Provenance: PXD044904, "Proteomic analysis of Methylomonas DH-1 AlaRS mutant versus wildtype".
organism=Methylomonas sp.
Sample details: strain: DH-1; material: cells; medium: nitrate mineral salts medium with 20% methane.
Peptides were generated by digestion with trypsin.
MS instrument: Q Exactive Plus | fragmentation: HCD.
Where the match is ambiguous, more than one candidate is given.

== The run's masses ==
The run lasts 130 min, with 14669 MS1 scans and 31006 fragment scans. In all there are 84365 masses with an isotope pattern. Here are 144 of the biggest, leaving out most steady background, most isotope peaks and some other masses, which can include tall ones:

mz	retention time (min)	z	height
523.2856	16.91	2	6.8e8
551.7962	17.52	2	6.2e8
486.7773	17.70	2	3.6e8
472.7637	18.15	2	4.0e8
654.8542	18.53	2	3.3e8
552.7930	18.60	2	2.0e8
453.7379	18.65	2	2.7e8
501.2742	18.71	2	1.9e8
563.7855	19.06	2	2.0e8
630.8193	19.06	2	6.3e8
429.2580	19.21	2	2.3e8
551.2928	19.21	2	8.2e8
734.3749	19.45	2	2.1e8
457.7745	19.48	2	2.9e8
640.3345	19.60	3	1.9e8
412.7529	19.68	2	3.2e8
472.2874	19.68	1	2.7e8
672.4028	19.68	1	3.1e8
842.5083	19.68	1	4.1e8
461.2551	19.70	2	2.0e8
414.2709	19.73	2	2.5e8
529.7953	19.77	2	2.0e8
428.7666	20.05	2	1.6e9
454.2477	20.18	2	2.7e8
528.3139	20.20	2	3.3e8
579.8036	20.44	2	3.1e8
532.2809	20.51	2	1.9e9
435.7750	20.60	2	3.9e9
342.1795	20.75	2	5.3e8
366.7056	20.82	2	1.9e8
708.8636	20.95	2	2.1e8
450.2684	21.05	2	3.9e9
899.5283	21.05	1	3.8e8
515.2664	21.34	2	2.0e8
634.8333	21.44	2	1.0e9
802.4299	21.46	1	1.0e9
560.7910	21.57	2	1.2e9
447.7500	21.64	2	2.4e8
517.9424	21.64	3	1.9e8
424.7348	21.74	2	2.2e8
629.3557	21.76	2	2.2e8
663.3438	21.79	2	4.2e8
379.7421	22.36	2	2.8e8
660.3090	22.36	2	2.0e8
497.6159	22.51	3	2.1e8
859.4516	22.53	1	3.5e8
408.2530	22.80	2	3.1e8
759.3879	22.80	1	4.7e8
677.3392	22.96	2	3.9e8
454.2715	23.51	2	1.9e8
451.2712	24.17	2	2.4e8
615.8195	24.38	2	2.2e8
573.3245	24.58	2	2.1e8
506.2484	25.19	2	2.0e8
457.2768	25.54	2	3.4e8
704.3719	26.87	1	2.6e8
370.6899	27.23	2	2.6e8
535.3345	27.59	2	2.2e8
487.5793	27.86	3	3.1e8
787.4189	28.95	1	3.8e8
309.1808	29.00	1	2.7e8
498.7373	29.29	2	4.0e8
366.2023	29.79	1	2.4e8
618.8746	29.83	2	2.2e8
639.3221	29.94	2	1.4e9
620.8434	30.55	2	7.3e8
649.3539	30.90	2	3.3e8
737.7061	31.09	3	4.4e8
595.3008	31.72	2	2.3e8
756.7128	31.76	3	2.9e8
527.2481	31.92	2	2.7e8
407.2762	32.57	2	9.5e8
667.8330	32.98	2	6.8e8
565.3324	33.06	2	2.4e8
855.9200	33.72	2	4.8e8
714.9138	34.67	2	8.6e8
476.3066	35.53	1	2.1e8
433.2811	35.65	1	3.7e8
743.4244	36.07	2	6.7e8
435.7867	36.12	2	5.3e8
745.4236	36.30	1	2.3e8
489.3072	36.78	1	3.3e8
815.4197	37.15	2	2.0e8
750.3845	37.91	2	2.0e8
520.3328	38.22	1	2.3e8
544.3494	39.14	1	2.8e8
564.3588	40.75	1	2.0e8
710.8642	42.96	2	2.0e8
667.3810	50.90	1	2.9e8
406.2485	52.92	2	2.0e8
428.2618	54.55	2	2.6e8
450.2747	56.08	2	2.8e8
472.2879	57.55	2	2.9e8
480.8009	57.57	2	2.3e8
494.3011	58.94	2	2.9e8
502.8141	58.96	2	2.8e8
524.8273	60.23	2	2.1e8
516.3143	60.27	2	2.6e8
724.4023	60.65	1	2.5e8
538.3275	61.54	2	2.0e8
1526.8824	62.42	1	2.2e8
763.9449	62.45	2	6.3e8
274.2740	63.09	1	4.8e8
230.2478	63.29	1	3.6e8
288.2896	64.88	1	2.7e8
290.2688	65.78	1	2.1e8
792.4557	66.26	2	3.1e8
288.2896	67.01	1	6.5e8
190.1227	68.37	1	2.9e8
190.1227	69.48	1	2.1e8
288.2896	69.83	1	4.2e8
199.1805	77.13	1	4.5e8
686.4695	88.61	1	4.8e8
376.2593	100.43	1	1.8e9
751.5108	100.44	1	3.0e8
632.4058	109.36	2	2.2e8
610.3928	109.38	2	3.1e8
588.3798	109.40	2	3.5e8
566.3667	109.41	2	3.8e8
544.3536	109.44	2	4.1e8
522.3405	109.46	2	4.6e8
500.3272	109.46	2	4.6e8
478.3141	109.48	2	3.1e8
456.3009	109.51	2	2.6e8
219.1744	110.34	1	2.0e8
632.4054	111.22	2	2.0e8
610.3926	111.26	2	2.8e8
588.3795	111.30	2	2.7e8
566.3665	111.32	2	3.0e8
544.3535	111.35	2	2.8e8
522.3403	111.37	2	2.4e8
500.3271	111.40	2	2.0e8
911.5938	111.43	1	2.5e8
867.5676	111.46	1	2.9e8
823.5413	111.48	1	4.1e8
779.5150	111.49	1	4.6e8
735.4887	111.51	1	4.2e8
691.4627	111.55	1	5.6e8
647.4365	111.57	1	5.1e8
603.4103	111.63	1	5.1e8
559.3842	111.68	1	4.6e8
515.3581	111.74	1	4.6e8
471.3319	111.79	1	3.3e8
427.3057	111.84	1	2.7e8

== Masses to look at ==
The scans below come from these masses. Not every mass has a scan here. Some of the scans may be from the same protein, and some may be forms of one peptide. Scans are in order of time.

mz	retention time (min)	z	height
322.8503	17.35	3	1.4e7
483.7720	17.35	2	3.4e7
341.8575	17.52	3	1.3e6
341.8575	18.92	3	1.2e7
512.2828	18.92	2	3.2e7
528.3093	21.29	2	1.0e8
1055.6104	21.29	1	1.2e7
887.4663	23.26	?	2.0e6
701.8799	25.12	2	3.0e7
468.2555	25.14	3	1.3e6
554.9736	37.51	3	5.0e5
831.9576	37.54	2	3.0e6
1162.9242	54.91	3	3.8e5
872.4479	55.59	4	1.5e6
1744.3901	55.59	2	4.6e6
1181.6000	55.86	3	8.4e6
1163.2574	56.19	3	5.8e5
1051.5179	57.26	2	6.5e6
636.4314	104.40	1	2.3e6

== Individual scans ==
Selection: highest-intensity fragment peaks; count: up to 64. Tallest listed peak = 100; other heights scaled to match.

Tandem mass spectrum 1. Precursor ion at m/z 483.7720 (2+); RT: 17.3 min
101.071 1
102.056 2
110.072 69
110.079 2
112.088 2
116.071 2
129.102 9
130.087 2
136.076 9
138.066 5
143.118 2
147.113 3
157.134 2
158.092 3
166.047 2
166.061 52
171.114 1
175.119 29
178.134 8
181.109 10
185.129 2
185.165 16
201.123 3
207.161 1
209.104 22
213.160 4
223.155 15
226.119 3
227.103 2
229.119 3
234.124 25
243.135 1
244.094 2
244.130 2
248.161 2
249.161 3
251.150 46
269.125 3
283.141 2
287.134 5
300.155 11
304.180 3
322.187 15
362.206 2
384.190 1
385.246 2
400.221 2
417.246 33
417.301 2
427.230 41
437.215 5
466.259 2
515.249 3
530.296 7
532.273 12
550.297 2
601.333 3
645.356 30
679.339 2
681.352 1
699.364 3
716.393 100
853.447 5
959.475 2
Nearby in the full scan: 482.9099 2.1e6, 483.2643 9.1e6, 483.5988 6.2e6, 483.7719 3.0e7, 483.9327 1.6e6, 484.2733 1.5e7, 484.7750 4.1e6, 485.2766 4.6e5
Peak annotations:
m/z 175.119: y1 +R
m/z 417.246: y3 +IE
m/z 532.273: y4 +D
m/z 645.356: y5 +I
m/z 716.393: y6 +A
m/z 853.447: y7 +H
m/z 427.230: y7++
m/z 251.150: b2 +IH
m/z 322.187: b3 +A
m/z 550.297: b5 +ID
m/z 158.092: y1-NH3
m/z 287.134: y2-NH3
m/z 400.221: y3-NH3
m/z 515.249: y4-NH3
m/z 699.364: y6-NH3
m/z 304.180: b3-H2O
m/z 223.155: a2
m/z 157.134: AI-CO internal
m/z 181.109: HA-CO internal
m/z 185.129: AI internal
m/z 201.123: ID-CO internal
m/z 209.104: HA internal
m/z 229.119: ID internal
m/z 243.135: IE internal
m/z 300.155: AID internal
m/z 437.215: HAID internal
m/z 102.056: immonium E
m/z 110.072: immonium H
m/z 112.088: immonium R-NH3
Best hit: IHAIDIER
ID confidence: 99%
Lower-ranked matches: none in contention
Apparently also in the isolation window: LVIYDKDAPANTK [z=3] - y1 147.113, b2 213.160, y2 248.161, y3 362.206, y5 530.296, y6 601.333, y9 959.475

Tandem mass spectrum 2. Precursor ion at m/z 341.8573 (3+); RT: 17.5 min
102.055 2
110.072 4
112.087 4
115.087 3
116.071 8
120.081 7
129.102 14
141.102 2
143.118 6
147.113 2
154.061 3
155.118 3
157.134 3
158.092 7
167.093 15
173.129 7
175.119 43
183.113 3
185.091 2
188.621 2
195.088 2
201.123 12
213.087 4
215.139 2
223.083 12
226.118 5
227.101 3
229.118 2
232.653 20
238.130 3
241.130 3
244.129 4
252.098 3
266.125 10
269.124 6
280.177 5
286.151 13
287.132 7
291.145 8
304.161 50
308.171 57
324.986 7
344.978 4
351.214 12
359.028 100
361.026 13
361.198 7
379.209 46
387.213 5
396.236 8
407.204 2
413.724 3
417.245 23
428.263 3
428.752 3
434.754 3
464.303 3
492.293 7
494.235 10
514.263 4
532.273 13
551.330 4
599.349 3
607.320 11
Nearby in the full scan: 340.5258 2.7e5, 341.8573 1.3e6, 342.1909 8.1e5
Peak annotations:
m/z 175.119: y1 +R
m/z 304.161: y2 +E
m/z 417.245: y3 +I
m/z 532.273: y4 +D
m/z 308.171: b2 +(cam)-IH
m/z 379.209: b3 +A
m/z 492.293: b4 +I
m/z 607.320: b5 +D
m/z 158.092: y1-NH3
m/z 286.151: y2-H2O
m/z 287.132: y2-NH3
m/z 514.263: y4-H2O
m/z 361.198: b3-H2O
m/z 143.118: a1
m/z 280.177: a2
m/z 351.214: a3
m/z 201.123: ID-CO internal
m/z 229.118: ID internal
m/z 102.055: immonium E
m/z 110.072: immonium H
m/z 112.087: immonium R-NH3
Best hit: (cam)-IHAIDIER
ID confidence: 45%
Lower-ranked matches: IH(cam)AIDIER 30%; something unlisted 25%
These differ only in where the modification sits.

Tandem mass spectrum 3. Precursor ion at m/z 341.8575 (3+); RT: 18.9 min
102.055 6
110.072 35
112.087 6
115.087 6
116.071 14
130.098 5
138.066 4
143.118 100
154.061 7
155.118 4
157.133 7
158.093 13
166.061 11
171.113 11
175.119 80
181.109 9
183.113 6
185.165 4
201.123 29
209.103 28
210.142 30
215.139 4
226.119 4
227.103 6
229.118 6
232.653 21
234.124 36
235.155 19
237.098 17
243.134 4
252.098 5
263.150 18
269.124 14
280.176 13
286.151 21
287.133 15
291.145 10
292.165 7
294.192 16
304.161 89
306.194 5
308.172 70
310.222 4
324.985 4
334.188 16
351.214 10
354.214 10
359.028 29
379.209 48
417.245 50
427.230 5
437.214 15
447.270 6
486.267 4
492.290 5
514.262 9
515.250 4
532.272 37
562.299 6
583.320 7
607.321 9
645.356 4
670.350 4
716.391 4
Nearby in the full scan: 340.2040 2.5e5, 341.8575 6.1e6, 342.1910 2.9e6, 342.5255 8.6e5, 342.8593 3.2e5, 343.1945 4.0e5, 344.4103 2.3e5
Compared with scan 1, the neutral mass is about 57.02 Da heavier. The peaks in common include that scan's y1, y3, y4, y5, y6 and y7++. Moved by the same mass: that scan's b2 to 308.172, b3 to 379.209, b5 to 607.321.
Peak annotations:
m/z 175.119: y1 +R
m/z 304.161: y2 +E
m/z 417.245: y3 +I
m/z 532.272: y4 +D
m/z 645.356: y5 +I
m/z 716.391: y6 +A
m/z 427.230: y7++ +H
m/z 171.113: b1 +(cam)-I
m/z 308.172: b2 +H
m/z 379.209: b3 +A
m/z 492.290: b4 +I
m/z 607.321: b5 +D
m/z 158.093: y1-NH3
m/z 286.151: y2-H2O
m/z 287.133: y2-NH3
m/z 514.262: y4-H2O
m/z 515.250: y4-NH3
m/z 143.118: a1
m/z 280.176: a2
m/z 351.214: a3
m/z 181.109: HA-CO internal
m/z 201.123: ID-CO internal
m/z 209.103: HA internal
m/z 215.139: IE-CO internal
m/z 229.118: ID internal
m/z 243.134: IE internal
m/z 437.214: HAID internal
m/z 102.055: immonium E
m/z 110.072: immonium H
m/z 112.087: immonium R-NH3
Best hit: (cam)-IHAIDIER
ID confidence: 90%
Lower-ranked matches: none in contention

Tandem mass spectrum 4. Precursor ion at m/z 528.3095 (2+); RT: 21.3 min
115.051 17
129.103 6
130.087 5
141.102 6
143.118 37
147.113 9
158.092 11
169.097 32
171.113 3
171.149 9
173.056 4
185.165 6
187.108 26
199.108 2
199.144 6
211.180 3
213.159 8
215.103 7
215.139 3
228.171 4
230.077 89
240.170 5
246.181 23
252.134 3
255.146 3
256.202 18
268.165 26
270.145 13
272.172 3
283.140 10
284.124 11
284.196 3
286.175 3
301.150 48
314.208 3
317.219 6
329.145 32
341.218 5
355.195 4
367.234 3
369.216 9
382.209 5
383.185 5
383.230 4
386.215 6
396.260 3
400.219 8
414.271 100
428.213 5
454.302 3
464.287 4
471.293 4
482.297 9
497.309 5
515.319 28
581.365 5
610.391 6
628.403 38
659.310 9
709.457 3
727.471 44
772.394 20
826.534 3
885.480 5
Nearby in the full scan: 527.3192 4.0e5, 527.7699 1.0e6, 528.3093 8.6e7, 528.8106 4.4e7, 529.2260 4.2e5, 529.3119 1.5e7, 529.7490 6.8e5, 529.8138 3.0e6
Peak annotations:
m/z 147.113: y1 +K
m/z 246.181: y2 +V
m/z 317.219: y3 +A
m/z 414.271: y4 +P
m/z 515.319: y5 +T
m/z 628.403: y6 +I
m/z 727.471: y7 +V
m/z 826.534: y8 +V
m/z 115.051: b2 +GG
m/z 230.077: b3 +D
m/z 329.145: b4 +V
m/z 428.213: b5 +V
m/z 129.103: y1-H2O
m/z 130.087: y1-NH3
m/z 228.171: y2-H2O
m/z 396.260: y4-H2O
m/z 497.309: y5-H2O
m/z 610.391: y6-H2O
m/z 709.457: y7-H2O
m/z 301.150: a4
m/z 400.219: a5
m/z 141.102: PA-CO internal
m/z 143.118: AV-CO internal
m/z 169.097: PA internal
m/z 171.113: AV internal
m/z 171.149: VV-CO internal
m/z 173.056: GD internal
m/z 185.165: VI-CO internal
m/z 187.108: DV-CO internal
m/z 199.108: TP internal
m/z 199.144: VV internal
m/z 213.159: VI internal
m/z 215.103: DV internal
m/z 215.139: IT internal
m/z 252.134: TPA-H2O internal
m/z 268.165: PAV internal
m/z 270.145: TPA internal
m/z 314.208: VIT internal
m/z 369.216: TPAV internal
m/z 383.230: ITPA internal
Best hit: GGDVVITPAVK
ID confidence: 99%
Lower-ranked matches: none in contention

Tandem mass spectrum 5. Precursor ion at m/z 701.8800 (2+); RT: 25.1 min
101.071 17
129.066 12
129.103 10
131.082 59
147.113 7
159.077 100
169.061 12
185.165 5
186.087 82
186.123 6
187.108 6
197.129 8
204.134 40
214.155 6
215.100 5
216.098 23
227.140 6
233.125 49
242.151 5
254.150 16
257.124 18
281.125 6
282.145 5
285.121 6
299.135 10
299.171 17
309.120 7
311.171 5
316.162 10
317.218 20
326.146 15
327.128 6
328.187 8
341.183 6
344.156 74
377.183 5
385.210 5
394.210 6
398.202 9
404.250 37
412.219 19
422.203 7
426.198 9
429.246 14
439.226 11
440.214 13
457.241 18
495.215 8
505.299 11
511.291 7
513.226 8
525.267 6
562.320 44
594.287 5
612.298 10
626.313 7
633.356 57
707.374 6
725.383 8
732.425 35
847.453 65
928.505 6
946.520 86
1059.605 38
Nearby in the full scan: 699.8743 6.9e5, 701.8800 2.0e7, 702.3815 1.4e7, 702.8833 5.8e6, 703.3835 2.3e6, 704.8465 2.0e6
Peak annotations:
m/z 147.113: y1 +K
m/z 204.134: y2 +G
m/z 317.218: y3 +I
m/z 404.250: y4 +S
m/z 505.299: y5 +T
m/z 562.320: y6 +G
m/z 633.356: y7 +A
m/z 732.425: y8 +V
m/z 847.453: y9 +D
m/z 946.520: y10 +V
m/z 1059.605: y11 +I
m/z 159.077: b2 +SA
m/z 216.098: b3 +G
m/z 344.156: b4 +Q
m/z 457.241: b5 +I
m/z 129.103: y1-H2O
m/z 186.123: y2-H2O
m/z 187.108: y2-NH3
m/z 928.505: y10-H2O
m/z 326.146: b4-H2O
m/z 327.128: b4-NH3
m/z 439.226: b5-H2O
m/z 440.214: b5-NH3
m/z 131.082: a2
m/z 316.162: a4
m/z 429.246: a5
m/z 129.066: AG internal
m/z 186.087: GQ internal
m/z 214.155: QI-CO internal
m/z 242.151: QI internal
m/z 257.124: AGQ internal
m/z 299.171: GQI internal
m/z 328.187: IVD internal
m/z 385.210: VDVA internal
m/z 101.071: immonium Q
Best hit: SAGQIVDVAGTSIGK
ID confidence: 99%
Lower-ranked matches: none in contention

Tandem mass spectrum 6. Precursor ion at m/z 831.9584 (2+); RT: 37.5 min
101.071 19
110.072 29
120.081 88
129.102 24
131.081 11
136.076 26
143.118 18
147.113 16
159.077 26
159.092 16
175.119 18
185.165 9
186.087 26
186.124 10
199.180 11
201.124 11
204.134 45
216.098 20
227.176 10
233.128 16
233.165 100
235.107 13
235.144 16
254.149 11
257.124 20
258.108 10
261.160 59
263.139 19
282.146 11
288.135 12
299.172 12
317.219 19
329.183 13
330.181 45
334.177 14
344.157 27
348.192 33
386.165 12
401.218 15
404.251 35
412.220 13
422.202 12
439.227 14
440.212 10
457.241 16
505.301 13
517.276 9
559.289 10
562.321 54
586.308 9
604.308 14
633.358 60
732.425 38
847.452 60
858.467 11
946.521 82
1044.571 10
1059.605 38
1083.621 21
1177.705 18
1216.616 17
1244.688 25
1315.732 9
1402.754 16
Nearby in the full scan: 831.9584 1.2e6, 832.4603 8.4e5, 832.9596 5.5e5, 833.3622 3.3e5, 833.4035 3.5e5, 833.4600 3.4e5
Compared with scan 5, the neutral mass is about 260.16 Da heavier. The peaks in common include that scan's y4, y5, y6, y7, y8, y9, y10 and y11. Moved by the same mass: scan 5's b4 to 604.308 (b6 here).
Peak annotations:
m/z 147.113: y1 +K
m/z 204.134: y2 +G
m/z 317.219: y3 +I
m/z 404.251: y4 +S
m/z 505.301: y5 +T
m/z 562.321: y6 +G
m/z 633.358: y7 +A
m/z 732.425: y8 +V
m/z 847.452: y9 +D
m/z 946.521: y10 +V
m/z 1059.605: y11 +I
m/z 1244.688: y13 +GQ
m/z 1315.732: y14 +A
m/z 1402.754: y15 +S
m/z 261.160: b2 +LF
m/z 348.192: b3 +S
m/z 604.308: b6 +AGQ
m/z 129.102: y1-H2O
m/z 186.124: y2-H2O
m/z 330.181: b3-H2O
m/z 401.218: b4-H2O
m/z 233.165: a2
m/z 131.081: SA-CO internal
m/z 159.077: SA internal
m/z 186.087: GQ internal
m/z 201.124: SI internal
m/z 216.098: SAG internal
m/z 235.107: FS internal
m/z 257.124: AGQ internal
m/z 299.172: GQI internal
m/z 329.183: VAGT internal
m/z 344.157: SAGQ internal
m/z 101.071: immonium Q
m/z 120.081: immonium F
Best hit: LFSAGQIVDVAGTSIGK
ID confidence: 99%
Lower-ranked matches: none in contention

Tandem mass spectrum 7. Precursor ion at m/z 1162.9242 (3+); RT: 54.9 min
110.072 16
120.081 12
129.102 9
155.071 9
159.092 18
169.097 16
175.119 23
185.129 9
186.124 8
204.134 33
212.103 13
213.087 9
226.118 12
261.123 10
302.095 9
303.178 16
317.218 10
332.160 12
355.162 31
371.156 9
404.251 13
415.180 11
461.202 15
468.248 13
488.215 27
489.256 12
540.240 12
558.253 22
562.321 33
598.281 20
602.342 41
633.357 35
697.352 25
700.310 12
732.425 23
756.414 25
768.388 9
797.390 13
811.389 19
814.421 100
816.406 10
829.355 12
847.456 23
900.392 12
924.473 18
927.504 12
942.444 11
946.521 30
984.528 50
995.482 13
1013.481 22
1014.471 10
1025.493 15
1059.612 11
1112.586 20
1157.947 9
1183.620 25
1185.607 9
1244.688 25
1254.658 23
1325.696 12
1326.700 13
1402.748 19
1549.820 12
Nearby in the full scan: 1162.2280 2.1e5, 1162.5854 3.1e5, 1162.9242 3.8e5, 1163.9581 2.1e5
Peak annotations:
m/z 204.134: y2 +GK
m/z 317.218: y3 +I
m/z 404.251: y4 +S
m/z 562.321: y6 +GT
m/z 633.357: y7 +A
m/z 732.425: y8 +V
m/z 847.456: y9 +D
m/z 946.521: y10 +V
m/z 1059.612: y11 +I
m/z 1244.688: y13 +GQ
m/z 1402.748: y15 +SA
m/z 1549.820: y16 +F
m/z 415.180: b4
m/z 700.310: b7 +EGV
m/z 829.355: b8 +E
m/z 942.444: b9 +L
m/z 1013.481: b10 +A
m/z 129.102: y1-H2O
m/z 186.124: y2-H2O
m/z 226.118: APG internal
m/z 371.156: PGSE internal
m/z 598.281: PGSELN internal
m/z 120.081: immonium F
Best hit: LGEDEGVELAPGSELNVNLFSAGQIVDVAGTSIGK with an M+1 precursor
ID confidence: 60%
Lower-ranked matches: LGEDEGVELAPGSELN(deam)VNLFSAGQIVDVAGTSIGK 20%; LGEDEGVELAPGSELNVN(deam)LFSAGQIVDVAGTSIGK 20%
The extra dalton could be deamidation or an isotope peak.

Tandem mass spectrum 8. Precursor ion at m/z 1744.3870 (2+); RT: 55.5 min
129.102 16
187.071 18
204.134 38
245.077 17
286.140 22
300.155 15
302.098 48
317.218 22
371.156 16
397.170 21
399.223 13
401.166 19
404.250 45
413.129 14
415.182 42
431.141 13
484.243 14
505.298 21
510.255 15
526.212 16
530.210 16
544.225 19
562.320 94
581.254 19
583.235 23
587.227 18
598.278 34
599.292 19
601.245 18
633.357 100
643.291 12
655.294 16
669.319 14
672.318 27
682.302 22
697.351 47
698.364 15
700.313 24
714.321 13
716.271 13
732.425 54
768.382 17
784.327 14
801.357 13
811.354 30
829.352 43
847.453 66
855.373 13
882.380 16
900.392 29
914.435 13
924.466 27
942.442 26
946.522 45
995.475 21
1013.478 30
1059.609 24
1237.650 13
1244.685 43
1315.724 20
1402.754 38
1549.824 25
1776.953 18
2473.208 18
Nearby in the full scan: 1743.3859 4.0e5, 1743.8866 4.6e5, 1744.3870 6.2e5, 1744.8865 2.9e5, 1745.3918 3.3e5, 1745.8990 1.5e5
Peak annotations:
m/z 204.134: y2 +GK
m/z 317.218: y3 +I
m/z 404.250: y4 +S
m/z 505.298: y5 +T
m/z 562.320: y6 +G
m/z 633.357: y7 +A
m/z 732.425: y8 +V
m/z 847.453: y9 +D
m/z 946.522: y10 +V
m/z 1059.609: y11 +I
m/z 1244.685: y13 +GQ
m/z 1315.724: y14 +A
m/z 1402.754: y15 +S
m/z 1549.824: y16 +F
m/z 1776.953: y18 +NL
m/z 300.155: b3 +LGE
m/z 415.182: b4 +D
m/z 544.225: b5 +E
m/z 601.245: b6 +G
m/z 700.313: b7 +V
m/z 829.352: b8 +E
m/z 942.442: b9 +L
m/z 1013.478: b10 +A
m/z 129.102: y1-H2O
m/z 397.170: b4-H2O
m/z 526.212: b5-H2O
m/z 583.235: b6-H2O
m/z 682.302: b7-H2O
m/z 811.354: b8-H2O
m/z 995.475: b10-H2O
m/z 672.318: a7
m/z 801.357: a8
m/z 187.071: GE internal
m/z 245.077: ED internal
m/z 286.140: EGV internal
m/z 302.098: GED internal
m/z 371.156: PGSE internal
m/z 399.223: GVEL internal
m/z 401.166: DEGV internal
m/z 431.141: GEDE internal
m/z 484.243: PGSEL internal
Best hit: LGEDEGVELAPGSELNVNLFSAGQIVDVAGTSIGK with an M+2 precursor
ID confidence: 80%
Lower-ranked matches: LGEDEGVELAPGSELN(deam)VNLFSAGQIVDVAGTSIGK with an M+1 precursor 15%
The extra dalton could be deamidation or an isotope peak.

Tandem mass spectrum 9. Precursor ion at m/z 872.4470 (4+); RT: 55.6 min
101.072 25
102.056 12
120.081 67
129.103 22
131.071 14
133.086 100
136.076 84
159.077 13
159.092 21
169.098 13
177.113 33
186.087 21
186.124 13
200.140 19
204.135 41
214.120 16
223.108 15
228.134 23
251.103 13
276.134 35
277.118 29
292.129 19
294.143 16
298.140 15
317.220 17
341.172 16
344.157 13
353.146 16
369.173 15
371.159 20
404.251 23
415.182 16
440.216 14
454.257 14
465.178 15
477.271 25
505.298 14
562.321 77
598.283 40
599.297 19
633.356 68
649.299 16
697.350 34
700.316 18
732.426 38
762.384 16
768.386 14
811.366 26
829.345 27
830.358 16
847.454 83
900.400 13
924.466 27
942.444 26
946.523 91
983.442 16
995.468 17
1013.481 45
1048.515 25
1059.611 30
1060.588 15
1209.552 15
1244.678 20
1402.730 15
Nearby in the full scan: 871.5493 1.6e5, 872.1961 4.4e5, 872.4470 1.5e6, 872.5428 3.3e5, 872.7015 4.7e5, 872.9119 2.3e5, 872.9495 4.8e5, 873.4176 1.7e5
Peak annotations:
m/z 204.135: y2 +GK
m/z 317.220: y3 +I
m/z 404.251: y4 +S
m/z 505.298: y5 +T
m/z 562.321: y6 +G
m/z 633.356: y7 +A
m/z 732.426: y8 +V
m/z 847.454: y9 +D
m/z 946.523: y10 +V
m/z 1059.611: y11 +I
m/z 1244.678: y13 +GQ
m/z 415.182: b4
m/z 700.316: b7 +EGV
m/z 942.444: b9 +EL
m/z 1013.481: b10 +A
m/z 129.103: y1-H2O
m/z 186.124: y2-H2O
m/z 995.468: b10-H2O
m/z 159.077: SA internal
m/z 169.098: AP internal
m/z 186.087: GQ internal
m/z 200.140: LN-CO internal
m/z 214.120: NV internal
m/z 228.134: LN internal
m/z 344.157: SAGQ internal
m/z 371.159: PGSE internal
m/z 598.283: PGSELN internal
m/z 101.072: immonium Q
m/z 102.056: immonium E
m/z 120.081: immonium F
Best hit: LGEDEGVELAPGSELNVNLFSAGQIVDVAGTSIGK with an M+1 precursor
ID confidence: 95%
Lower-ranked matches: none in contention

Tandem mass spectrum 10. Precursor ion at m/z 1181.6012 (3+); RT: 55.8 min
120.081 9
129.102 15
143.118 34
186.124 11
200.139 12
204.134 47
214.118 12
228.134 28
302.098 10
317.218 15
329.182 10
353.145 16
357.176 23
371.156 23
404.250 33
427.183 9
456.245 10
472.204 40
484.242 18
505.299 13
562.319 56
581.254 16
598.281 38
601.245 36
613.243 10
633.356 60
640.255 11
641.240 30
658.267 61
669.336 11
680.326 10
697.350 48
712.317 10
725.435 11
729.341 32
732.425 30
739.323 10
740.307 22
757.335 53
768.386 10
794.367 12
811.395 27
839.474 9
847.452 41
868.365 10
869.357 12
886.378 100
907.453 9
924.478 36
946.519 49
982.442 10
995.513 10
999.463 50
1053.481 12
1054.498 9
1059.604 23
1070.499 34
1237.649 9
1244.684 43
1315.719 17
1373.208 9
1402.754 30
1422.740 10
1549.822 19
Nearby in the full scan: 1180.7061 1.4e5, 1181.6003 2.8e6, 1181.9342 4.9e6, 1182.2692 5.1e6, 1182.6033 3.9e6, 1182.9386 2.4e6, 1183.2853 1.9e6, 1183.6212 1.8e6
Compared with scan 6, this peptide measures about 1879.88 Da heavier. The peaks in common include that scan's y7, y8, y9, y10, y11, y13, y14 and y15.
Peak annotations:
m/z 204.134: y2 +GK
m/z 317.218: y3 +I
m/z 404.250: y4 +S
m/z 505.299: y5 +T
m/z 562.319: y6 +G
m/z 633.356: y7 +A
m/z 732.425: y8 +V
m/z 847.452: y9 +D
m/z 946.519: y10 +V
m/z 1059.604: y11 +I
m/z 1244.684: y13 +GQ
m/z 1315.719: y14 +A
m/z 1402.754: y15 +S
m/z 1549.822: y16 +F
m/z 228.134: b2 +(cam)-LG
m/z 357.176: b3 +E
m/z 472.204: b4 +D
m/z 601.245: b5 +E
m/z 658.267: b6 +G
m/z 757.335: b7 +V
m/z 886.378: b8 +E
m/z 999.463: b9 +L
m/z 1070.499: b10 +A
m/z 129.102: y1-H2O
m/z 186.124: y2-H2O
m/z 640.255: b6-H2O
m/z 739.323: b7-H2O
m/z 868.365: b8-H2O
m/z 143.118: a1
m/z 200.139: a2
m/z 329.182: a3
m/z 729.341: a7
m/z 214.118: NV internal
m/z 302.098: GED internal
m/z 371.156: PGSE internal
m/z 456.245: ELNV internal
m/z 484.242: PGSEL internal
m/z 598.281: PGSELN internal
m/z 120.081: immonium F
Best hit: (cam)-LGEDEGVELAPGSELNVNLFSAGQIVDVAGTSIGK
ID confidence: 65%
Lower-ranked matches: something unlisted 35%

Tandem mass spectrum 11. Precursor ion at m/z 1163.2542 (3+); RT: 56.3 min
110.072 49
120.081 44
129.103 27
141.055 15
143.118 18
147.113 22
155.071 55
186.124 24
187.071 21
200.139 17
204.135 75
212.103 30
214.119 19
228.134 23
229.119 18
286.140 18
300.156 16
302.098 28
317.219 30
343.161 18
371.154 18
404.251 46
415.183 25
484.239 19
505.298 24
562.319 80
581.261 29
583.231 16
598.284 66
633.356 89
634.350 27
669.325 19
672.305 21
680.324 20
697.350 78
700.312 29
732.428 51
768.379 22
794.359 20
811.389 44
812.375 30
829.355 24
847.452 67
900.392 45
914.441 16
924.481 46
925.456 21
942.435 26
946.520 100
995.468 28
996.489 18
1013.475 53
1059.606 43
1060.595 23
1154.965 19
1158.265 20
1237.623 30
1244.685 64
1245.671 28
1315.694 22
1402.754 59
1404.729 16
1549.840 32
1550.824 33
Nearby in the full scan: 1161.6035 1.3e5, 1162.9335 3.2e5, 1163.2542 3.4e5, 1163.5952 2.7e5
Peak annotations:
m/z 147.113: y1 +K
m/z 204.135: y2 +G
m/z 317.219: y3 +I
m/z 404.251: y4 +S
m/z 505.298: y5 +T
m/z 562.319: y6 +G
m/z 633.356: y7 +A
m/z 732.428: y8 +V
m/z 847.452: y9 +D
m/z 946.520: y10 +V
m/z 1059.606: y11 +I
m/z 1244.685: y13 +GQ
m/z 1402.754: y15 +SA
m/z 300.156: b3 +LGE
m/z 415.183: b4 +D
m/z 700.312: b7 +EGV
m/z 829.355: b8 +E
m/z 942.435: b9 +L
m/z 1013.475: b10 +A
m/z 129.103: y1-H2O
m/z 186.124: y2-H2O
m/z 583.231: b6-H2O
m/z 995.468: b10-H2O
m/z 143.118: a2
m/z 914.441: a9
m/z 187.071: GE internal
m/z 200.139: NL-CO internal
m/z 214.119: VN internal
m/z 228.134: NL internal
m/z 229.119: VE internal
m/z 286.140: EGV internal
m/z 302.098: GED internal
m/z 343.161: DVAG internal
m/z 371.154: PGSE internal
m/z 484.239: PGSEL internal
m/z 120.081: immonium F
Best hit: LGEDEGVELAPGSELN(deam)VNLFSAGQIVDVAGTSIGK with an M+1 precursor
ID confidence: 45%
Lower-ranked matches: LGEDEGVELAPGSELNVN(deam)LFSAGQIVDVAGTSIGK with an M+1 precursor 40%

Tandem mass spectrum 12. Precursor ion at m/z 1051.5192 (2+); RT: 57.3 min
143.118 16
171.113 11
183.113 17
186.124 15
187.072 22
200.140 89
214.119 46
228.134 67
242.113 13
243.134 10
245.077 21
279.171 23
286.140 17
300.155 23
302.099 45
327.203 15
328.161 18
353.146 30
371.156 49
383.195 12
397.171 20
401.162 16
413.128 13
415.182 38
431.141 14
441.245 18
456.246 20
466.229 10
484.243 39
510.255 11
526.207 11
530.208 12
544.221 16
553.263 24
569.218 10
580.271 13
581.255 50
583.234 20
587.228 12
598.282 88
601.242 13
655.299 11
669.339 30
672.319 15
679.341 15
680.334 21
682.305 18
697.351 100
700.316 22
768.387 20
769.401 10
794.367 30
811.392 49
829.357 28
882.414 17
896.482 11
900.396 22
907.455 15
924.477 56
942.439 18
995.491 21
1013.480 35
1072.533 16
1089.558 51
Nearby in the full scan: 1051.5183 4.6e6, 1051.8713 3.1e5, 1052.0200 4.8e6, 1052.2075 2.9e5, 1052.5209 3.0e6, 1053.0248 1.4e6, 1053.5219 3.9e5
Peak annotations:
m/z 279.171: y2 +LF
m/z 1089.558: y10
m/z 171.113: b2 +LG
m/z 300.155: b3 +E
m/z 415.182: b4 +D
m/z 544.221: b5 +E
m/z 601.242: b6 +G
m/z 700.316: b7 +V
m/z 829.357: b8 +E
m/z 942.439: b9 +L
m/z 1013.480: b10 +A
m/z 1072.533: y10-NH3
m/z 397.171: b4-H2O
m/z 583.234: b6-H2O
m/z 682.305: b7-H2O
m/z 143.118: a2
m/z 672.319: a7
m/z 242.113: PGS internal
m/z 286.140: EGV internal
m/z 302.099: GED internal
m/z 327.203: LNV internal
m/z 328.161: NVN internal
m/z 371.156: PGSE internal
m/z 431.141: GEDE internal
m/z 441.245: LNVN internal
m/z 456.246: ELNV internal
m/z 484.243: PGSEL internal
m/z 598.282: PGSELN internal
Best hit: LGEDEGVELAPGSELNVNLF
ID confidence: 99%
Lower-ranked matches: none in contention

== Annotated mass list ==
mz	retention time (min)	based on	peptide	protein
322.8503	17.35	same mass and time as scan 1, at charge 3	IHAIDIER	rplC
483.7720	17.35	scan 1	IHAIDIER	rplC
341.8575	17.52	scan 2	(cam)-IHAIDIER (only a guess)	rplC, if the peptide is right
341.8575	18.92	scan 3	(cam)-IHAIDIER	rplC
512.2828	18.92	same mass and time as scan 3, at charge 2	(cam)-IHAIDIER	rplC
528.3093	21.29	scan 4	GGDVVITPAVK	rplC
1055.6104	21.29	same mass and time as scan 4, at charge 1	GGDVVITPAVK	rplC
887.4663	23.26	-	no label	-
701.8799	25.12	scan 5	SAGQIVDVAGTSIGK	rplC
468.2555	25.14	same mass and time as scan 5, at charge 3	SAGQIVDVAGTSIGK	rplC
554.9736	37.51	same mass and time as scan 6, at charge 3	LFSAGQIVDVAGTSIGK	rplC
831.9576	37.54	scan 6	LFSAGQIVDVAGTSIGK	rplC
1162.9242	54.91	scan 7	LGEDEGVELAPGSELNVNLFSAGQIVDVAGTSIGK with an M+1 precursor (uncertain)	rplC
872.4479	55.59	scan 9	LGEDEGVELAPGSELNVNLFSAGQIVDVAGTSIGK with an M+1 precursor	rplC
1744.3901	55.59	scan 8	LGEDEGVELAPGSELNVNLFSAGQIVDVAGTSIGK with an M+2 precursor (uncertain)	rplC
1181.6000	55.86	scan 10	(cam)-LGEDEGVELAPGSELNVNLFSAGQIVDVAGTSIGK (uncertain)	rplC, if the peptide is right
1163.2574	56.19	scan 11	LGEDEGVELAPGSELN(deam)VNLFSAGQIVDVAGTSIGK with an M+1 precursor (uncertain)	rplC
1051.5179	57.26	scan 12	LGEDEGVELAPGSELNVNLF	rplC
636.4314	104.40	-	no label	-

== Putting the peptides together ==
- Scans 1, 3, 4, 5, 6, 7, 8, 9, 11 and 12: 6 peptides of Large ribosomal subunit protein uL3 (rplC, A0A177P0J0, Methylomonas koyamae). These scans cover residues 85-119, 180-187 and 201-211 of its 216 residues. Scans 2 and 10 may belong here too.